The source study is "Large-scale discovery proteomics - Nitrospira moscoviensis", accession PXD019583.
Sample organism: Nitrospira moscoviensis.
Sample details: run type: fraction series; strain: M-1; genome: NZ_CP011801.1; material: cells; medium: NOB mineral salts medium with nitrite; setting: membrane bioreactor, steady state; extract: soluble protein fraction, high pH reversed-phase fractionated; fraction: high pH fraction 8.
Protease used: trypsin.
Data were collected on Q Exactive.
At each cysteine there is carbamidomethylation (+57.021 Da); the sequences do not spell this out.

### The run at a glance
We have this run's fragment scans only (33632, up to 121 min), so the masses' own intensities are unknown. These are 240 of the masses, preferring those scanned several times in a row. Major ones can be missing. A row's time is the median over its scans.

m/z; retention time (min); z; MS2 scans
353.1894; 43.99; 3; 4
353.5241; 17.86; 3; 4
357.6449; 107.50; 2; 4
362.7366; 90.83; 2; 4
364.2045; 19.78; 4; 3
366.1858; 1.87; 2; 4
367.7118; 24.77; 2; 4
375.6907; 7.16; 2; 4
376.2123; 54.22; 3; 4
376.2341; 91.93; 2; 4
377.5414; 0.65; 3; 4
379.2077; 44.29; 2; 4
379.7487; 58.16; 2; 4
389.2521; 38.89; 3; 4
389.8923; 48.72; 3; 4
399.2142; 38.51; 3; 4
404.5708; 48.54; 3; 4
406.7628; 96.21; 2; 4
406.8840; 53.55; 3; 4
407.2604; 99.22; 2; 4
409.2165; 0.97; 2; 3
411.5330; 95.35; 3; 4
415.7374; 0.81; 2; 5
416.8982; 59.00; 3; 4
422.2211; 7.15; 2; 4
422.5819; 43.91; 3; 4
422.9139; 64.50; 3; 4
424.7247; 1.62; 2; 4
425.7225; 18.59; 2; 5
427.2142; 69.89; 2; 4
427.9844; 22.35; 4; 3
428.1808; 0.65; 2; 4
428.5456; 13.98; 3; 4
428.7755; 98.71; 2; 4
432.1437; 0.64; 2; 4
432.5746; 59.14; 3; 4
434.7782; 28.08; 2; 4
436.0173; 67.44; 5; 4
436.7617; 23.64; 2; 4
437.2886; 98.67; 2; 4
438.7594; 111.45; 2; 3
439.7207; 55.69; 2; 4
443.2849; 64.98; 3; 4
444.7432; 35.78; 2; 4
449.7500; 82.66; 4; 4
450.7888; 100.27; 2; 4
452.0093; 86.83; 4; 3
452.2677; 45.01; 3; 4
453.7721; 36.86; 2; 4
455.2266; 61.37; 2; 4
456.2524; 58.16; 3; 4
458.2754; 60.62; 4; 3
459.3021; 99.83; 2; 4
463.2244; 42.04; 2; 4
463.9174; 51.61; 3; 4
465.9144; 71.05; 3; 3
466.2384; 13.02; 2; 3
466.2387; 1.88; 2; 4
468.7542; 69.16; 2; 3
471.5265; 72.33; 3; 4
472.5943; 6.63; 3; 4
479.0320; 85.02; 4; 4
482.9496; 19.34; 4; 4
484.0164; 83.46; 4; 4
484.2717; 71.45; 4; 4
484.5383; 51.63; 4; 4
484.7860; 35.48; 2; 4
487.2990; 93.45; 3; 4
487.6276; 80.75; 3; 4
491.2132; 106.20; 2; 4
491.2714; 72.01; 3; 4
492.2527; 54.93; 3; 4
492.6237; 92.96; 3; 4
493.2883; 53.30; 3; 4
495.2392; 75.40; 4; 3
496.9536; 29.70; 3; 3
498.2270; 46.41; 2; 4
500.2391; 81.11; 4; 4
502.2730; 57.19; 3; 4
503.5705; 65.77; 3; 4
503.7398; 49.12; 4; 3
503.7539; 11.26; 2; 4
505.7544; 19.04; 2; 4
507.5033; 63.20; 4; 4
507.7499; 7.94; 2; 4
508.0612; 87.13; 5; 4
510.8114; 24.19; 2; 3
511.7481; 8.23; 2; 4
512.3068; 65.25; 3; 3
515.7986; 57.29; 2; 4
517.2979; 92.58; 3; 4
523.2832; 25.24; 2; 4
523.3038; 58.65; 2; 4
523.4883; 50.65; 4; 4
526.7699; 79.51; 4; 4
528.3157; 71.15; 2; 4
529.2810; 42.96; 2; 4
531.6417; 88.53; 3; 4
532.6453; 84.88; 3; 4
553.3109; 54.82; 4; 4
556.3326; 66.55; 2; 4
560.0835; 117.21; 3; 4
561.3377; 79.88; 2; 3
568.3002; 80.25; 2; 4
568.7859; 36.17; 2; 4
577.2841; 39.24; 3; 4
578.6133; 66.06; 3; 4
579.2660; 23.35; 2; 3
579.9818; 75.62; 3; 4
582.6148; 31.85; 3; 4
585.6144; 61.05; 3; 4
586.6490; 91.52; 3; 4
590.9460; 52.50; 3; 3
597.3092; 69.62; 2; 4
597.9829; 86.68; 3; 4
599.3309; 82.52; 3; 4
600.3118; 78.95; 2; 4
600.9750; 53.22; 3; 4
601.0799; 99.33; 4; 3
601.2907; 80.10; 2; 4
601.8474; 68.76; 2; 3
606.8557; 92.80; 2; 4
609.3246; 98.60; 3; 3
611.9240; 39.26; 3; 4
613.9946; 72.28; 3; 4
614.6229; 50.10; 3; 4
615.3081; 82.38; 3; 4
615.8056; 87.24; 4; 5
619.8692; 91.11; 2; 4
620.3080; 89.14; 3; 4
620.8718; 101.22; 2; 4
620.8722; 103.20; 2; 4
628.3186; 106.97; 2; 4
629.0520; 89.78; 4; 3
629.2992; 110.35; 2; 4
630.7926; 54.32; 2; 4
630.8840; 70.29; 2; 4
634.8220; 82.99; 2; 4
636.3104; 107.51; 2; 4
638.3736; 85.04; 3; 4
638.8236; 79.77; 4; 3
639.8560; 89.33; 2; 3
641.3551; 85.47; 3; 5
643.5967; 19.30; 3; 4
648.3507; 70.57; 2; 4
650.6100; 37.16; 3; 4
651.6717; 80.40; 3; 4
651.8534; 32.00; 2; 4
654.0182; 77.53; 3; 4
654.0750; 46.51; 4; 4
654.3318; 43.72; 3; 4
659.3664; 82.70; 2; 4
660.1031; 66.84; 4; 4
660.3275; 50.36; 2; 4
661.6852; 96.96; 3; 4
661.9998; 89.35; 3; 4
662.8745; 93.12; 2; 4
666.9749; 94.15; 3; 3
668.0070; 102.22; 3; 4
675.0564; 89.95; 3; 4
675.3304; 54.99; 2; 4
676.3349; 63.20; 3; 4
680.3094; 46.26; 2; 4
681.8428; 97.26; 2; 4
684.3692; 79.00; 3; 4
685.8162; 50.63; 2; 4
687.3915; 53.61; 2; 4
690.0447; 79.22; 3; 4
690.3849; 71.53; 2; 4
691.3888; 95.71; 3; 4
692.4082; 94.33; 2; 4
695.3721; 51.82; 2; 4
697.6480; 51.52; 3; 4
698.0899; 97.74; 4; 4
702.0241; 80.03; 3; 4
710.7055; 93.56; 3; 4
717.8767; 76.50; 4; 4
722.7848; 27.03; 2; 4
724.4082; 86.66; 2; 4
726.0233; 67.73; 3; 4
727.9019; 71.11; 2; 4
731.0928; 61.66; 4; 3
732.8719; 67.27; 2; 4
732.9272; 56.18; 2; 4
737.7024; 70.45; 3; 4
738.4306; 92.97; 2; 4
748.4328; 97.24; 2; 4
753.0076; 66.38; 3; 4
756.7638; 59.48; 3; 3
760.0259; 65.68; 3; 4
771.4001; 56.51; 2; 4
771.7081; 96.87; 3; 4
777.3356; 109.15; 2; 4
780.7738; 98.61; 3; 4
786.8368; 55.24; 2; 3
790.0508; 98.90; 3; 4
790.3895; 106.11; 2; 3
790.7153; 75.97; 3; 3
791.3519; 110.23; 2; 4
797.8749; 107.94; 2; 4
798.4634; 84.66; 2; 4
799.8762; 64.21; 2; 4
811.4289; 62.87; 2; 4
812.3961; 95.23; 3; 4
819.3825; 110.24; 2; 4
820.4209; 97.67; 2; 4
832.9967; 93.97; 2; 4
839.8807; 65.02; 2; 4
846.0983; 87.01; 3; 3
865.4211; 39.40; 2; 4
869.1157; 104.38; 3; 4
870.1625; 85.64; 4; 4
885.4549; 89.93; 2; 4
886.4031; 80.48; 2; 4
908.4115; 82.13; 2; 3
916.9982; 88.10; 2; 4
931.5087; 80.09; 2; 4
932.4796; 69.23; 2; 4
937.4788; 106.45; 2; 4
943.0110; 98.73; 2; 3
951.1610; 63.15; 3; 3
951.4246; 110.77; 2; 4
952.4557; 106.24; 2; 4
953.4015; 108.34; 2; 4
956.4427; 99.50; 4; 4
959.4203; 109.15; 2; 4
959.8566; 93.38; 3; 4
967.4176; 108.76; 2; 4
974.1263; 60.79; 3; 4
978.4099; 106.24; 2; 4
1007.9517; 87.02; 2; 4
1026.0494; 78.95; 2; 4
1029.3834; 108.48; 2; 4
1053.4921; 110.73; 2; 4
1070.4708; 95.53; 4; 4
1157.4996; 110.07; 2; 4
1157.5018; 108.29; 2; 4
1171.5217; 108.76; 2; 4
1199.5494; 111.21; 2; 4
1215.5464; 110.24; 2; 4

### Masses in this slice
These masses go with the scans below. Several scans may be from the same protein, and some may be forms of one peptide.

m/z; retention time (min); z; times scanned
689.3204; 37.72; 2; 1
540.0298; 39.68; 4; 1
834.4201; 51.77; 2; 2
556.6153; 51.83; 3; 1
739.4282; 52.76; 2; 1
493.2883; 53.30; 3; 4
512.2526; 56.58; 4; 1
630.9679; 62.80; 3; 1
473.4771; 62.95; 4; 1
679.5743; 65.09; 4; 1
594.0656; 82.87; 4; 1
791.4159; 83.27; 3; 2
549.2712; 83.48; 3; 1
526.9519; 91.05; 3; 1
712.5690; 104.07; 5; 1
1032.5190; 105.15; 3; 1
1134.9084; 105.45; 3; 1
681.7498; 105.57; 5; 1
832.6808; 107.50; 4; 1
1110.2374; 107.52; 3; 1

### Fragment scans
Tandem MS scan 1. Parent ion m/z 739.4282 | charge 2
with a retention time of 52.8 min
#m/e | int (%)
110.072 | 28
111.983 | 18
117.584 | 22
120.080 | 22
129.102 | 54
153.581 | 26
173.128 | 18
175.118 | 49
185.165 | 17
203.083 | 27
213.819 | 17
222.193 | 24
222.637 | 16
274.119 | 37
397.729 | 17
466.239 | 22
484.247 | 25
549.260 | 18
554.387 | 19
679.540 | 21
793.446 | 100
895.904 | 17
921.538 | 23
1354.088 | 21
Ions assigned: y1 (175.118) | b2 (203.083) | b3 (274.119) | y4-H2O (466.239) | y4 (484.247) | y7 (793.446) | y8 (921.538)
Sequence: MAALGIKPVLPPDR - highly likely
Protein: 2-aminoethylphosphonate--pyruvate transaminase (phnW, A0A0K2G858)

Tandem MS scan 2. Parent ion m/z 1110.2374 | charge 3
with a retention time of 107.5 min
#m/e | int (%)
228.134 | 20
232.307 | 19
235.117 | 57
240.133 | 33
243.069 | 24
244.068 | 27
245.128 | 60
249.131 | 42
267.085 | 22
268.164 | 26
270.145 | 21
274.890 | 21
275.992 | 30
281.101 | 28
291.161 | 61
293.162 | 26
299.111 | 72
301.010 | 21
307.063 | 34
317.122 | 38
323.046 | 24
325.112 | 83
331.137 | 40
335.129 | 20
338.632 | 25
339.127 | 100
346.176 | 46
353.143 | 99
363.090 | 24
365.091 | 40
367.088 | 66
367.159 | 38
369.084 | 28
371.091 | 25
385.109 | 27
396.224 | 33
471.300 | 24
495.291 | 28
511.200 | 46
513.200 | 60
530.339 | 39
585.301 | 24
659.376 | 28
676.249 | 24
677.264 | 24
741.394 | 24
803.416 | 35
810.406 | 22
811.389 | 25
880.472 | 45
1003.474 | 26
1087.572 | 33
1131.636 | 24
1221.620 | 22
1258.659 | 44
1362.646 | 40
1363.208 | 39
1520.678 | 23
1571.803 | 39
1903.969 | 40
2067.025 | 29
Ions assigned: b3-H2O (240.133) | y5 (530.339) | b6-H2O (585.301) | y6 (659.376) | y11 (1258.659) | y14 (1571.803) | y17 (1903.969) | y18 (2067.025)
Sequence: GTVPFTPAVQVYYAFNEALDELLEEGVAKR via the M+2 peak - about even
Protein: 2-aminoethylphosphonate--pyruvate transaminase (phnW, A0A0K2G858), if the peptide is right

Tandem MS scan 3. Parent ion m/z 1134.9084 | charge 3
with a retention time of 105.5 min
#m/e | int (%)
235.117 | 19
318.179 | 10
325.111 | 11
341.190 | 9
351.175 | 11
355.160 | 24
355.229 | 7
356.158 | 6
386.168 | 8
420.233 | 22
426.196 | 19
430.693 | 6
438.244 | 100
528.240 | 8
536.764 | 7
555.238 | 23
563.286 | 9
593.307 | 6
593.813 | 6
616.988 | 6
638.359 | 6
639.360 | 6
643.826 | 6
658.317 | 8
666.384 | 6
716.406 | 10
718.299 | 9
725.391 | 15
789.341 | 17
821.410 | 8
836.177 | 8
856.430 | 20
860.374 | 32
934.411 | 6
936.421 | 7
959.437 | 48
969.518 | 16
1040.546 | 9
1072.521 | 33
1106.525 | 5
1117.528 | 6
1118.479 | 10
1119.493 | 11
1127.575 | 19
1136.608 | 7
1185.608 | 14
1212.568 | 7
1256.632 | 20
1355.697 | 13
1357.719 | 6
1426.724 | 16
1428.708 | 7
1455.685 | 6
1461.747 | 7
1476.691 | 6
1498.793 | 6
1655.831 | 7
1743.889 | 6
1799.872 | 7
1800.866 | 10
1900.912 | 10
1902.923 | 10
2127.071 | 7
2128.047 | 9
Ions assigned: b3 (318.179) | y3 (341.190) | int PGAE (355.160) | int AAVL (355.229) | y4-H2O (420.233) | int PGAEA (426.196) | y4 (438.244) | int PGAEAE (555.238) | y6 (638.359) | y7 (725.391) | y8 (856.430) | y9 (969.518) | y10 (1040.546) | b11 (1106.525) | y11 (1127.575) | y12 (1256.632) | y13 (1355.697) | y14 (1426.724) | y17 (1655.831) | y19 (1799.872) | y19 isotope (1800.866) | y20 (1900.912) | y22 (2127.071)
Sequence: AFVPGAEAEYAAVLITGSGTAAVESALMSSIPHGK - almost certain
Protein: 2-aminoethylphosphonate--pyruvate transaminase (phnW, A0A0K2G858)

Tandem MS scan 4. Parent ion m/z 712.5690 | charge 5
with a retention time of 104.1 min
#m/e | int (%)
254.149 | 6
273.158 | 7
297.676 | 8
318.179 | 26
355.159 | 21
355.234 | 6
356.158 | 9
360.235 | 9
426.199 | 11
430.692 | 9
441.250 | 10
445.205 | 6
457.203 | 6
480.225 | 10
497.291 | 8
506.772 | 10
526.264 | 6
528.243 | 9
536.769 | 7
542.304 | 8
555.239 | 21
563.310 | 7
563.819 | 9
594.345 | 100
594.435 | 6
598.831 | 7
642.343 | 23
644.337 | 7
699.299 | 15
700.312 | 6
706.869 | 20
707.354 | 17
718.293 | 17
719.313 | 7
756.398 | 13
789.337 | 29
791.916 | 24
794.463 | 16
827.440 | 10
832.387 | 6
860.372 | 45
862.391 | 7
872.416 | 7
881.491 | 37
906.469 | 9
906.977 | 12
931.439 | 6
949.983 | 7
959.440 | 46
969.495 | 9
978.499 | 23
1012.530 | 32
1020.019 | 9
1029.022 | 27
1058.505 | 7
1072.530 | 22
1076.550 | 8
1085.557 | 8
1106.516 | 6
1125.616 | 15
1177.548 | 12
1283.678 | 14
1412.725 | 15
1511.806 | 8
Compared with scan 3, this peptide measures about 156.11 Da heavier. The peaks in common include that scan's b3 and b11. Shifted by that mass: scan 3's y3 to 497.291 (y4 here), y4 to 594.345 (y5 here), y6 to 794.463 (y7 here), y7 to 881.491 (y8 here), y8 to 1012.530 (y9 here).
Ions assigned: int VPG (254.149) | y5++ (297.676) | b3 (318.179) | int PGAE (355.159) | int AAVL (355.234) | y3 (360.235) | int PGAEA (426.199) | y8++ (441.250) | y4 (497.291) | y9++ (506.772) | int PGAEAE (555.239) | y10++ (563.310) | y5 (594.345) | y11++ (598.831) | y12++ (642.343) | y13++ (706.869) | y14++ (756.398) | y15++ (791.916) | y7 (794.463) | y16++ (827.440) | b9 (872.416) | y8 (881.491) | y18++ (906.469) | y18++ isotope (906.977) | y19++ (949.983) | y20-H2O++ (969.495) | y20++ (978.499) | y9 (1012.530) | y21-H2O++ (1020.019) | y21++ (1029.022) | y22-H2O++ (1076.550) | y22++ (1085.557) | b11 (1106.516) | y10 (1125.616) | b12 (1177.548) | y12 (1283.678) | y13 (1412.725) | y14 (1511.806)
Sequence: AFVPGAEAEYAAVLITGSGTAAVESALMSSIPHGKR - almost certain
Protein: 2-aminoethylphosphonate--pyruvate transaminase (phnW, A0A0K2G858)

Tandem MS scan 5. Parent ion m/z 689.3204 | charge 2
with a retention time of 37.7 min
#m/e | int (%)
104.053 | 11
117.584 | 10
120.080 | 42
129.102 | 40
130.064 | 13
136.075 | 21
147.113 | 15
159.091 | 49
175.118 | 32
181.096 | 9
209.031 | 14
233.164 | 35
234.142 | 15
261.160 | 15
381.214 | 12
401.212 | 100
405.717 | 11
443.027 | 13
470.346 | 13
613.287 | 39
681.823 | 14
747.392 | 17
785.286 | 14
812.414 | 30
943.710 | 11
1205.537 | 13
Ions assigned: Y immonium (136.075) | W immonium (159.091) | y1 (175.118) | y3 (401.212) | y5 (613.287) | y7 (812.414)
Sequence: YDWTAKPDPER - highly likely
Protein: 2-aminoethylphosphonate--pyruvate transaminase (phnW, A0A0K2G858)

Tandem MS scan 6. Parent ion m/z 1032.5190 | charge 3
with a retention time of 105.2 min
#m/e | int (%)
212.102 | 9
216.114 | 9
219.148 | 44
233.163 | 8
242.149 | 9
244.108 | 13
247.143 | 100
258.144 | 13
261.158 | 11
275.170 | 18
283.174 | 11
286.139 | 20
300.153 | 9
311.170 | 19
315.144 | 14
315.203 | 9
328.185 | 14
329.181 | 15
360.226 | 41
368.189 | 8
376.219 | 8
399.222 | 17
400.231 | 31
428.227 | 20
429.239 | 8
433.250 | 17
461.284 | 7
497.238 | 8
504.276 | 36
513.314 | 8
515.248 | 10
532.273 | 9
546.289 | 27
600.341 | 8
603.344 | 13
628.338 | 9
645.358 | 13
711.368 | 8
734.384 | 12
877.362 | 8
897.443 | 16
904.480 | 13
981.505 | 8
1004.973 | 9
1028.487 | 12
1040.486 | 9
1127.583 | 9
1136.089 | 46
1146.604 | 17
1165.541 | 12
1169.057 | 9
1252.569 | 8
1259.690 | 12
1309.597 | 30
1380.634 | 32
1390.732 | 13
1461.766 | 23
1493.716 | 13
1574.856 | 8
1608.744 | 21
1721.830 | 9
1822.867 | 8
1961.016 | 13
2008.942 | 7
Ions assigned: a2 (219.148) | int FI-CO (233.163) | int GLA (242.149) | b2 (247.143) | y3-NH3 (258.144) | int FI (261.158) | y3 (275.170) | int VDA (286.139) | int DAI (300.153) | int IVD (328.185) | int AISG (329.181) | b3 (360.226) | y4 (376.219) | int IVDA (399.222) | y6 (504.276) | y7 (603.344) | b6 (645.358) | y8 (734.384) | y9 (897.443) | y20++ (1004.973) | y10 (1028.487) | y21++ (1040.486) | y11 (1165.541) | y24++ (1169.057) | y12 (1252.569) | y13 (1309.597) | y14 (1380.634) | y15 (1493.716) | y16 (1608.744) | y17 (1721.830) | y18 (1822.867) | y20 (2008.942)
Sequence: VFIVDAISGLAGETIDIAGSHMYMVAGTAGK via the M+1 peak - almost certain
Protein: 2-aminoethylphosphonate--pyruvate transaminase (phnW, A0A0K2G858)

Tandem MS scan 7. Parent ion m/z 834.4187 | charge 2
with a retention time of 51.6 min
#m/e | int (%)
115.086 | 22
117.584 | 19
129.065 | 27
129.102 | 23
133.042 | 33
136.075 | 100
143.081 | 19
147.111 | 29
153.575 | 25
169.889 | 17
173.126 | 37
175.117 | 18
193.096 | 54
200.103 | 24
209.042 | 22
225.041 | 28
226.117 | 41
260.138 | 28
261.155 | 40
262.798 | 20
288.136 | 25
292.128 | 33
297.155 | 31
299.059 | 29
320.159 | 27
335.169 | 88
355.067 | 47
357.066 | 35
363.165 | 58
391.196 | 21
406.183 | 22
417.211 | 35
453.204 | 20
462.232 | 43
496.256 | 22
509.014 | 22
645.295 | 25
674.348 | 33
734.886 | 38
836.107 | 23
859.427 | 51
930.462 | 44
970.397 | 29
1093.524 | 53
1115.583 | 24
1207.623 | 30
Ions assigned: a2 (115.086) | y1-H2O (129.102) | Y immonium (136.075) | b2 (143.081) | y1 (147.111) | b3 (200.103) | y2 (261.155) | int AGY (292.128) | int GYV (320.159) | a4 (335.169) | b4 (363.165) | int AGYV (391.196) | b5 (462.232) | y6 (674.348) | y8 (859.427) | y9 (930.462) | y10 (1093.524)
Sequence: AAGYVIYAGQGNLENK - almost certain
Protein: 2-aminoethylphosphonate--pyruvate transaminase (phnW, A0A0K2G858)

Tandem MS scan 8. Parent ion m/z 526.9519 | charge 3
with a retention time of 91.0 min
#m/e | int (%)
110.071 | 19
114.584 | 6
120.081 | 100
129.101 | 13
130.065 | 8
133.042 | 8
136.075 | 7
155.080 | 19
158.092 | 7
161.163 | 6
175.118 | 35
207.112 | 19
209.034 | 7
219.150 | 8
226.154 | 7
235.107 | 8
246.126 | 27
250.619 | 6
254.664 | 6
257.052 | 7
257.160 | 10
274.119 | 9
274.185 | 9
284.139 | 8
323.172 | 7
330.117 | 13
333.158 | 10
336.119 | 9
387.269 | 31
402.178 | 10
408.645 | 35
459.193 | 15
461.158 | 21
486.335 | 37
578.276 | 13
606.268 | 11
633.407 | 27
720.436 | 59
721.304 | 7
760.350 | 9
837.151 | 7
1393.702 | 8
Ions assigned: F immonium (120.081) | a1 (133.042) | int PG (155.080) | y1-NH3 (158.092) | y1 (175.118) | int SF-CO (207.112) | int SF (235.107) | a2 (246.126) | y2-NH3 (257.160) | b2 (274.119) | y2 (274.185) | y3 (387.269) | b3 (402.178) | b4 (459.193) | y4 (486.335) | a5 (578.276) | b5 (606.268) | y5 (633.407) | y6 (720.436) | b7 (760.350)
Sequence: CIQGFPGVSFVLVR - almost certain
Protein: 2-aminoethylphosphonate--pyruvate transaminase (phnW, A0A0K2G858)

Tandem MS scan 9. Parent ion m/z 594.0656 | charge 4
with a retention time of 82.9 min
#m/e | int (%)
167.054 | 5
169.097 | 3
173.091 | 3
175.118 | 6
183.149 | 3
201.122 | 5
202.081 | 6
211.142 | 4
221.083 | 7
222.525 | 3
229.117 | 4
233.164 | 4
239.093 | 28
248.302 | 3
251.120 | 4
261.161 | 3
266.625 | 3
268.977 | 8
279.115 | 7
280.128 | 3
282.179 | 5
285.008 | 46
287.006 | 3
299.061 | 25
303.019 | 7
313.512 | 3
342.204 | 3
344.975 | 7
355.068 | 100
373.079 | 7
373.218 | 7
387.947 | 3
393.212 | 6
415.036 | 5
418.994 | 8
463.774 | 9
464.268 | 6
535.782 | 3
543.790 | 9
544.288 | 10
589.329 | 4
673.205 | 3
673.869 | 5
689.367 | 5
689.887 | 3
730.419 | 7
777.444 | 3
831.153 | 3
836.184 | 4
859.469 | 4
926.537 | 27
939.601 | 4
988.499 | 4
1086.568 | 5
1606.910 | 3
Ions assigned: a2 (173.091) | y1 (175.118) | b3-H2O (280.128) | y3 (373.218) | b4-H2O (393.212) | y8++ (463.774) | y9++ (543.790) | y9++ isotope (544.288) | y11++ (673.869) | y6 (730.419) | y8 (926.537) | y9 (1086.568)
Sequence: EAPLAISNVMFLCPVTQKPTR via the M+1 peak - highly likely
Protein: Large ribosomal subunit protein uL24 (rplX, A0A0K2G9M7)

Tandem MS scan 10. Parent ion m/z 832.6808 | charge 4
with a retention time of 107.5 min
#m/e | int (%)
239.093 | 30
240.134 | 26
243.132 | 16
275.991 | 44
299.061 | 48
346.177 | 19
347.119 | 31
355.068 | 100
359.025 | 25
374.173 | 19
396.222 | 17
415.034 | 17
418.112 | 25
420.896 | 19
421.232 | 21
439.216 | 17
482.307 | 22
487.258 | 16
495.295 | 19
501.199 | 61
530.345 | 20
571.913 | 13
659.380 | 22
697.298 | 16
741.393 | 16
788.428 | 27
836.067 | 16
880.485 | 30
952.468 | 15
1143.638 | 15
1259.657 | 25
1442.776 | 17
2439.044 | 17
Ions assigned: b3-H2O (240.134) | y5 (530.345) | y6 (659.380) | y7 (788.428) | y10 (1143.638) | y13 (1442.776)
Sequence: GTVPFTPAVQVYYAFNEALDELLEEGVAKR via the M+1 peak - about even
Protein: 2-aminoethylphosphonate--pyruvate transaminase (phnW, A0A0K2G858), if the peptide is right

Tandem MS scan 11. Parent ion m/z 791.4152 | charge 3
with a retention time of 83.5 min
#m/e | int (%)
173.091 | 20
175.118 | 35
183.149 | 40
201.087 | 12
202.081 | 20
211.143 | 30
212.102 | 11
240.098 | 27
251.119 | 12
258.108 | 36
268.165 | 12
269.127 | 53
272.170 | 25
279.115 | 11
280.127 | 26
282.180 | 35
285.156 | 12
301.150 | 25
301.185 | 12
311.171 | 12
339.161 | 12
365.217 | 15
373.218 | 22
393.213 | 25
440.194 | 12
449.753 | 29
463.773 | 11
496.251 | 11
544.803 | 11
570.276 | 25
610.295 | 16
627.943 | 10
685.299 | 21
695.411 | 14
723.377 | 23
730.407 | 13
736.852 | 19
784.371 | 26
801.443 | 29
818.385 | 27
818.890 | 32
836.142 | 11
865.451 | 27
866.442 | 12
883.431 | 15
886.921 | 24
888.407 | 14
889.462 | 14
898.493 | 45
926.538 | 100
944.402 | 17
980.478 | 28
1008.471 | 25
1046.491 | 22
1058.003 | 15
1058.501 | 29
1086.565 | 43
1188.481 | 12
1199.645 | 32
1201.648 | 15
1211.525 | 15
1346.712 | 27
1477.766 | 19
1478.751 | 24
Ions assigned: a2 (173.091) | y1 (175.118) | b2 (201.087) | b3-H2O (280.127) | int APL (282.180) | int SNV (301.150) | y3 (373.218) | b4-H2O (393.213) | y8++ (463.773) | y6 (730.407) | y15++ (889.462) | y8 (926.538) | y9 (1086.565) | y10 (1199.645) | y11 (1346.712) | y12 (1477.766)
Sequence: EAPLAISNVMFLCPVTQKPTR - almost certain
Protein: Large ribosomal subunit protein uL24 (rplX, A0A0K2G9M7)

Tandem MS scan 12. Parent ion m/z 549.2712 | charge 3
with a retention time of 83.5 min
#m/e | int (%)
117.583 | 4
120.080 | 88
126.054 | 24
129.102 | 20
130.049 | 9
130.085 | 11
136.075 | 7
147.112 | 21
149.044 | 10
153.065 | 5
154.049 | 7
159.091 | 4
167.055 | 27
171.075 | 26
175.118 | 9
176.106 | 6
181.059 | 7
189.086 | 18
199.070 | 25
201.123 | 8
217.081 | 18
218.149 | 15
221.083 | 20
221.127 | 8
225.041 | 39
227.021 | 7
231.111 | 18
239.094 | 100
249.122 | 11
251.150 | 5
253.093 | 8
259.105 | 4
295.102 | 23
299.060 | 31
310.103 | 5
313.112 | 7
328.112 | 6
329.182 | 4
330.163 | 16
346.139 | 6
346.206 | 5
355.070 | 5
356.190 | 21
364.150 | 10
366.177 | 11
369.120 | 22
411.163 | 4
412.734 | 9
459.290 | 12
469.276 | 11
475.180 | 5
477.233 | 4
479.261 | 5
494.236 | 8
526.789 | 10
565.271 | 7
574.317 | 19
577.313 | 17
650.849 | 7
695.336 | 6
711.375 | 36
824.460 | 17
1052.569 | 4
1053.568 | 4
Ions assigned: F immonium (120.080) | y1-H2O (129.102) | y1-NH3 (130.085) | y1 (147.112) | a2 (189.086) | b2-H2O (199.070) | y2-NH3 (201.123) | b2 (217.081) | y2 (218.149) | int FT-CO (221.127) | int FT-H2O (231.111) | int FT (249.122) | int LH (251.150) | int HD (253.093) | b3-H2O (328.112) | y3-NH3 (329.182) | int TDL (330.163) | int SEF-H2O (346.139) | y3 (346.206) | y6++ (356.190) | int SEF (364.150) | int LHD (366.177) | y7++ (412.734) | y4 (459.290) | y8++ (469.276) | b4-H2O (475.180) | int FTDL (477.233) | int DLLH (479.261) | int HDIQ (494.236) | y9++ (526.789) | y5 (574.317) | y10++ (577.313) | y11++ (650.849) | y6 (711.375) | y7 (824.460) | y9 (1052.569) | y9 isotope (1053.568)
Sequence: ESEFTDLLHDIQAK - almost certain
Protein: 2-aminoethylphosphonate--pyruvate transaminase (phnW, A0A0K2G858)

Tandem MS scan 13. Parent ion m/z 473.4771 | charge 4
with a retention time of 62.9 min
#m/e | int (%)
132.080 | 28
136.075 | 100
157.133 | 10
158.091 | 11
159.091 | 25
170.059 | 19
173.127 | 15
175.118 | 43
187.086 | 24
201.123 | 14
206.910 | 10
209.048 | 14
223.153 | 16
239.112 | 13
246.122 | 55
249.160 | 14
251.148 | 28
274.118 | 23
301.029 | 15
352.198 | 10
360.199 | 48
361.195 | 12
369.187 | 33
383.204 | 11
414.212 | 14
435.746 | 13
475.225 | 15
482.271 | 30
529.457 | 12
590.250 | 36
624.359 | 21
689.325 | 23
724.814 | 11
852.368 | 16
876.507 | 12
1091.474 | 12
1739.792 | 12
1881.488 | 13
Ions assigned: Y immonium (136.075) | y1-NH3 (158.091) | W immonium (159.091) | y1 (175.118) | int LH-CO (223.153) | int TH (239.112) | a2 (246.122) | int LH (251.148) | b2 (274.118) | int HLT (352.198) | y3 (360.199) | int YLH (414.212) | y4 (475.225) | y5 (590.250) | y6 (689.325)
Sequence: SWYLHLTHYVDDQGR via the M+1 peak - almost certain
Protein: 2-aminoethylphosphonate--pyruvate transaminase (phnW, A0A0K2G858)

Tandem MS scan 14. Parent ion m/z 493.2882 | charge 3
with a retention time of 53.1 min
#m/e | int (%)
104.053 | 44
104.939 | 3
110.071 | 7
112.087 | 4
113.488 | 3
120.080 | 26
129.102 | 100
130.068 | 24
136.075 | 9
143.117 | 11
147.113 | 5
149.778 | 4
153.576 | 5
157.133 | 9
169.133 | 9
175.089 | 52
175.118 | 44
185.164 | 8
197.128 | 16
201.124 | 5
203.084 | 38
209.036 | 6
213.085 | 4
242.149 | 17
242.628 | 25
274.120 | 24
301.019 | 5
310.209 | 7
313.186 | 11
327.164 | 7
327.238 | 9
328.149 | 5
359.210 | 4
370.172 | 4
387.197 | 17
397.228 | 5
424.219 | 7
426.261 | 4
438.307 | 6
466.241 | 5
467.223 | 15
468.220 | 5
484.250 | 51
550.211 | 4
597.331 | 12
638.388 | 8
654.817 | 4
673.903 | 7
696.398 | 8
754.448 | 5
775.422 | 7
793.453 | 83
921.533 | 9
The same neutral mass as scan 1, at another charge and at about the same time. Recurring here: scan 1's b2, b3, y1, y4 and y7.
Ions assigned: M immonium (104.053) | R-NH3 immonium (112.087) | int PV-CO (169.133) | a2 (175.089) | y1 (175.118) | int PV (197.128) | b2 (203.084) | int PD (213.085) | int ALG (242.149) | y4++ (242.628) | b3 (274.120) | int PVL (310.209) | int AALG (313.186) | y3-NH3 (370.172) | y3 (387.197) | y7++ (397.228) | int IKPV (438.307) | y4-H2O (466.241) | y4-NH3 (467.223) | y4 (484.250) | y5 (597.331) | y12++ (638.388) | y13++ (673.903) | y6 (696.398) | y7 (793.453)
Sequence: MAALGIKPVLPPDR - almost certain
Protein: 2-aminoethylphosphonate--pyruvate transaminase (phnW, A0A0K2G858)

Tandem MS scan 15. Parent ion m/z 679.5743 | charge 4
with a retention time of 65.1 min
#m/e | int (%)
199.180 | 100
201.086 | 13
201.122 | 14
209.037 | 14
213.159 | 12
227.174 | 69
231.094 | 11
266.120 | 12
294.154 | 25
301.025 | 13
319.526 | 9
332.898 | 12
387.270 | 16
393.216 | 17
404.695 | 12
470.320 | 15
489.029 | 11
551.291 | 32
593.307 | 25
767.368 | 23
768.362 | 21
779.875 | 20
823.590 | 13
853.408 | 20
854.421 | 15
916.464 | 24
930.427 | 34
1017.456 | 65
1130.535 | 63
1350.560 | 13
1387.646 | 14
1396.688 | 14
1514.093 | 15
Ions assigned: b3 (294.154) | y3 (387.270) | b4 (393.216) | b8++ (404.695) | b6 (593.307) | y13++ (779.875) | y14++ (853.408) | y8 (916.464)
Sequence: VGHVAESQAEFYVDHQGEVEDVIR via the M+2 peak - highly likely
Protein: Putative Trehalose-phosphatase (NITMOv2_2495, A0A0K2GD95)

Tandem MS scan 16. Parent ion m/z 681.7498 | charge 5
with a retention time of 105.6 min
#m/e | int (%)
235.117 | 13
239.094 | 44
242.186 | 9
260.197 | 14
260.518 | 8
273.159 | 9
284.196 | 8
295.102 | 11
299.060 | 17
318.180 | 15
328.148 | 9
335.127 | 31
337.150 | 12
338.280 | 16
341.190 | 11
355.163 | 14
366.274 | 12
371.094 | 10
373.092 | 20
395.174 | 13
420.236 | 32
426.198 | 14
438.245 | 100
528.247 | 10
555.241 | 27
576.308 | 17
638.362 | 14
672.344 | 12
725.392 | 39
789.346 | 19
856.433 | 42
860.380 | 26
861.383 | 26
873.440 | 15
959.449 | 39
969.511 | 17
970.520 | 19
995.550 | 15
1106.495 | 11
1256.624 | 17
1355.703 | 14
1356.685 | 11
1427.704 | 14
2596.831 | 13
Ions assigned: int AVL (284.196) | b3 (318.180) | y3 (341.190) | int PGAE (355.163) | y4-H2O (420.236) | int PGAEA (426.198) | y4 (438.245) | int PGAEAE (555.241) | y6 (638.362) | b7 (672.344) | y7 (725.392) | y8 (856.433) | y9 (969.511) | y9 isotope (970.520) | b11 (1106.495) | y12 (1256.624) | y13 (1355.703)
Sequence: AFVPGAEAEYAAVLITGSGTAAVESALMSSIPHGK via the M+2 peak - highly likely
Protein: 2-aminoethylphosphonate--pyruvate transaminase (phnW, A0A0K2G858)

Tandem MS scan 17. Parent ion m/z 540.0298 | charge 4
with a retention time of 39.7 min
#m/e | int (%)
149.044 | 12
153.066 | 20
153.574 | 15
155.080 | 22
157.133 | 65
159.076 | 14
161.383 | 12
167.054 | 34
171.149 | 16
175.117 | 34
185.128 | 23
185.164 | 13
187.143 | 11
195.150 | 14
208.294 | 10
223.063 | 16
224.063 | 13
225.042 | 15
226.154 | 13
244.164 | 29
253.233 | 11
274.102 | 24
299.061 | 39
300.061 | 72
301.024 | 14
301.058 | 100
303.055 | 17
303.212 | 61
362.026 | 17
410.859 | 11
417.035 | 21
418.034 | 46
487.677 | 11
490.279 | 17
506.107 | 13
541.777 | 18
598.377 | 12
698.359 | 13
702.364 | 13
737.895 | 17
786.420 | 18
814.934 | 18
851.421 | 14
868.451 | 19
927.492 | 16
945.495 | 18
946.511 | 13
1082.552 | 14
Ions assigned: a2 (157.133) | y1 (175.117) | b2 (185.128) | int TGD (274.102) | y2 (303.212) | y9++ (541.777) | y12++ (702.364) | y13++ (737.895) | y14++ (786.420) | y15++ (814.934) | y8-H2O (927.492) | y8 (945.495) | y9 (1082.552)
Sequence: ALTGDAGPALAHHGVELEDKR - highly likely
Protein: Putative Trehalose-phosphatase (NITMOv2_2495, A0A0K2GD95)

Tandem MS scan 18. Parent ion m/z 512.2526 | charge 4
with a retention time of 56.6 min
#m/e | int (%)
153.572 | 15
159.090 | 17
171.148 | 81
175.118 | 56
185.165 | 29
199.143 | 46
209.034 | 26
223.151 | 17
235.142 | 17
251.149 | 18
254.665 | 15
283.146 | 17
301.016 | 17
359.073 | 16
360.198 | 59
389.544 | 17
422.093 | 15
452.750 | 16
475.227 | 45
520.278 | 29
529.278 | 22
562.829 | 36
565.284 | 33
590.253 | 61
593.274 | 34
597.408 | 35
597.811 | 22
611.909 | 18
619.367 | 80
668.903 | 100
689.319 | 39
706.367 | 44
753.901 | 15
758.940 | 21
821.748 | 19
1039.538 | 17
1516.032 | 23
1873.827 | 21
Ions assigned: W immonium (159.090) | y1 (175.118) | y3 (360.198) | y4 (475.227) | b8-H2O++ (520.278) | b8++ (529.278) | a4 (565.284) | y5 (590.253) | b4 (593.274) | b9++ (597.811) | y6 (689.319) | b5 (706.367) | b8-H2O (1039.538)
Sequence: RSWYLHLTHYVDDQGR - almost certain
Protein: 2-aminoethylphosphonate--pyruvate transaminase (phnW, A0A0K2G858)

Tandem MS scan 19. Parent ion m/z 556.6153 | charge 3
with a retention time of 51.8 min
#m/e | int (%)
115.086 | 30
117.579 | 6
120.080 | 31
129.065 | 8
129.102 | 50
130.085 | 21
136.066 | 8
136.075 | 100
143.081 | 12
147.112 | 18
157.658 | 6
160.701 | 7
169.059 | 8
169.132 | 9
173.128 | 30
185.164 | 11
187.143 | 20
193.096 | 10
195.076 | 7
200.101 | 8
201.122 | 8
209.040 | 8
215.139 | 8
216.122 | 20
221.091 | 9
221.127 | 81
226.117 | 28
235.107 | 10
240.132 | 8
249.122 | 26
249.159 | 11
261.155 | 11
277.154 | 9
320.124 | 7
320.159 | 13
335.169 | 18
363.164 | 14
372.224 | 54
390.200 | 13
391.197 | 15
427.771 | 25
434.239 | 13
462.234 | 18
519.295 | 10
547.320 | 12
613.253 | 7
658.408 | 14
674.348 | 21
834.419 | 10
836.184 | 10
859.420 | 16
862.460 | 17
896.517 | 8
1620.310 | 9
Same neutral mass as scan 7, at another charge and at about the same time. The peaks in common include scan 7's b2, b3, b4, b5, y1, y2, y6 and y8.
Ions assigned: a2 (115.086) | y1-H2O (129.102) | y1-NH3 (130.085) | Y immonium (136.075) | b2 (143.081) | y1 (147.112) | b3 (200.101) | y2 (261.155) | int GYV (320.159) | a4 (335.169) | b4 (363.164) | y3 (390.200) | int AGYV (391.197) | a5 (434.239) | b5 (462.234) | y6 (674.348) | parent++ (834.419) | y8 (859.420)
Sequence: AAGYVIYAGQGNLENK - almost certain
Protein: 2-aminoethylphosphonate--pyruvate transaminase (phnW, A0A0K2G858)

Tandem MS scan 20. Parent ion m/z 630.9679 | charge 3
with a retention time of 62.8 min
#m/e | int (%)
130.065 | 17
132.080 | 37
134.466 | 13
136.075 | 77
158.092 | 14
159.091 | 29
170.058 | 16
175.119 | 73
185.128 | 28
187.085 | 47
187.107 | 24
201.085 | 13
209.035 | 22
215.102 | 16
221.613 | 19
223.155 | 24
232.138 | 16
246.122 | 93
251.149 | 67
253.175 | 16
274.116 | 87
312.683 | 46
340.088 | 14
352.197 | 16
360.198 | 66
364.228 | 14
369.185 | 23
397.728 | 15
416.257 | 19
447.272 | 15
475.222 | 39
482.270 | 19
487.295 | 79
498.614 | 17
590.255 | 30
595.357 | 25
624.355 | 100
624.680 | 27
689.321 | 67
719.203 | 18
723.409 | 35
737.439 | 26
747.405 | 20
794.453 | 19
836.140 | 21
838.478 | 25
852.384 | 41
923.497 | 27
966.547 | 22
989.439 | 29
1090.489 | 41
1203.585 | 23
Ions assigned: Y immonium (136.075) | y1-NH3 (158.092) | W immonium (159.091) | y1 (175.119) | int VD-CO (187.107) | int VD (215.102) | int LH-CO (223.155) | y2 (232.138) | a2 (246.122) | int LH (251.149) | b2 (274.116) | int HLT (352.197) | y3 (360.198) | y4 (475.222) | y5 (590.255) | y6 (689.321) | y7 (852.384) | y8 (989.439) | y9 (1090.489) | y10 (1203.585)
Sequence: SWYLHLTHYVDDQGR via the M+1 peak - almost certain
Protein: 2-aminoethylphosphonate--pyruvate transaminase (phnW, A0A0K2G858)

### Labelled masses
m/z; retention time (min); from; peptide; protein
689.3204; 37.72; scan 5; YDWTAKPDPER; phnW
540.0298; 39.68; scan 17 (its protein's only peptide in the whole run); ALTGDAGPALAHHGVELEDKR; Putative Trehalose-phosphatase (A0A0K2GD95) (rests on one peptide)
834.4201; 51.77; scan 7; AAGYVIYAGQGNLENK; phnW
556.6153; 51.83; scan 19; AAGYVIYAGQGNLENK; phnW
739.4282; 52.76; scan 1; MAALGIKPVLPPDR; phnW
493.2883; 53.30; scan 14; MAALGIKPVLPPDR; phnW
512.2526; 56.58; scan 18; RSWYLHLTHYVDDQGR; phnW
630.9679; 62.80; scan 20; SWYLHLTHYVDDQGR via the M+1 peak; phnW
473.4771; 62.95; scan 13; SWYLHLTHYVDDQGR via the M+1 peak; phnW
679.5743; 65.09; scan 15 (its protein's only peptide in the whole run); VGHVAESQAEFYVDHQGEVEDVIR via the M+2 peak; Putative Trehalose-phosphatase (A0A0K2GD95) (rests on one peptide)
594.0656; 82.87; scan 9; EAPLAISNVMFLCPVTQKPTR via the M+1 peak; rplX
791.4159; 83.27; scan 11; EAPLAISNVMFLCPVTQKPTR; rplX
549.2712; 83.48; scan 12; ESEFTDLLHDIQAK; phnW
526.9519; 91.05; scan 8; CIQGFPGVSFVLVR; phnW
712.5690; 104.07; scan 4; AFVPGAEAEYAAVLITGSGTAAVESALMSSIPHGKR; phnW
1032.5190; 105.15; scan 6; VFIVDAISGLAGETIDIAGSHMYMVAGTAGK via the M+1 peak; phnW
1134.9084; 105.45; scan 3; AFVPGAEAEYAAVLITGSGTAAVESALMSSIPHGK; phnW
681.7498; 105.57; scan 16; AFVPGAEAEYAAVLITGSGTAAVESALMSSIPHGK via the M+2 peak; phnW
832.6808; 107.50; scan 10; GTVPFTPAVQVYYAFNEALDELLEEGVAKR via the M+1 peak (uncertain); phnW, if the peptide is right
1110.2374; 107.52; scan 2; GTVPFTPAVQVYYAFNEALDELLEEGVAKR via the M+2 peak (uncertain); phnW, if the peptide is right

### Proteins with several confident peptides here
- Scans 1, 3, 4, 5, 6, 7, 8, 12, 13, 14, 16, 18, 19 and 20: 10 peptides of 2-aminoethylphosphonate--pyruvate transaminase (phnW, A0A0K2G858). These scans cover residues 28-41, 45-80, 109-119, 161-205, 218-233, 278-291 and 316-331 of its 360 residues. Scans 2 and 10 may belong here too.
- Scans 15 and 17: 2 peptides of Putative Trehalose-phosphatase (NITMOv2_2495, A0A0K2GD95). These scans cover residues 113-133 and 224-247 of its 272 residues.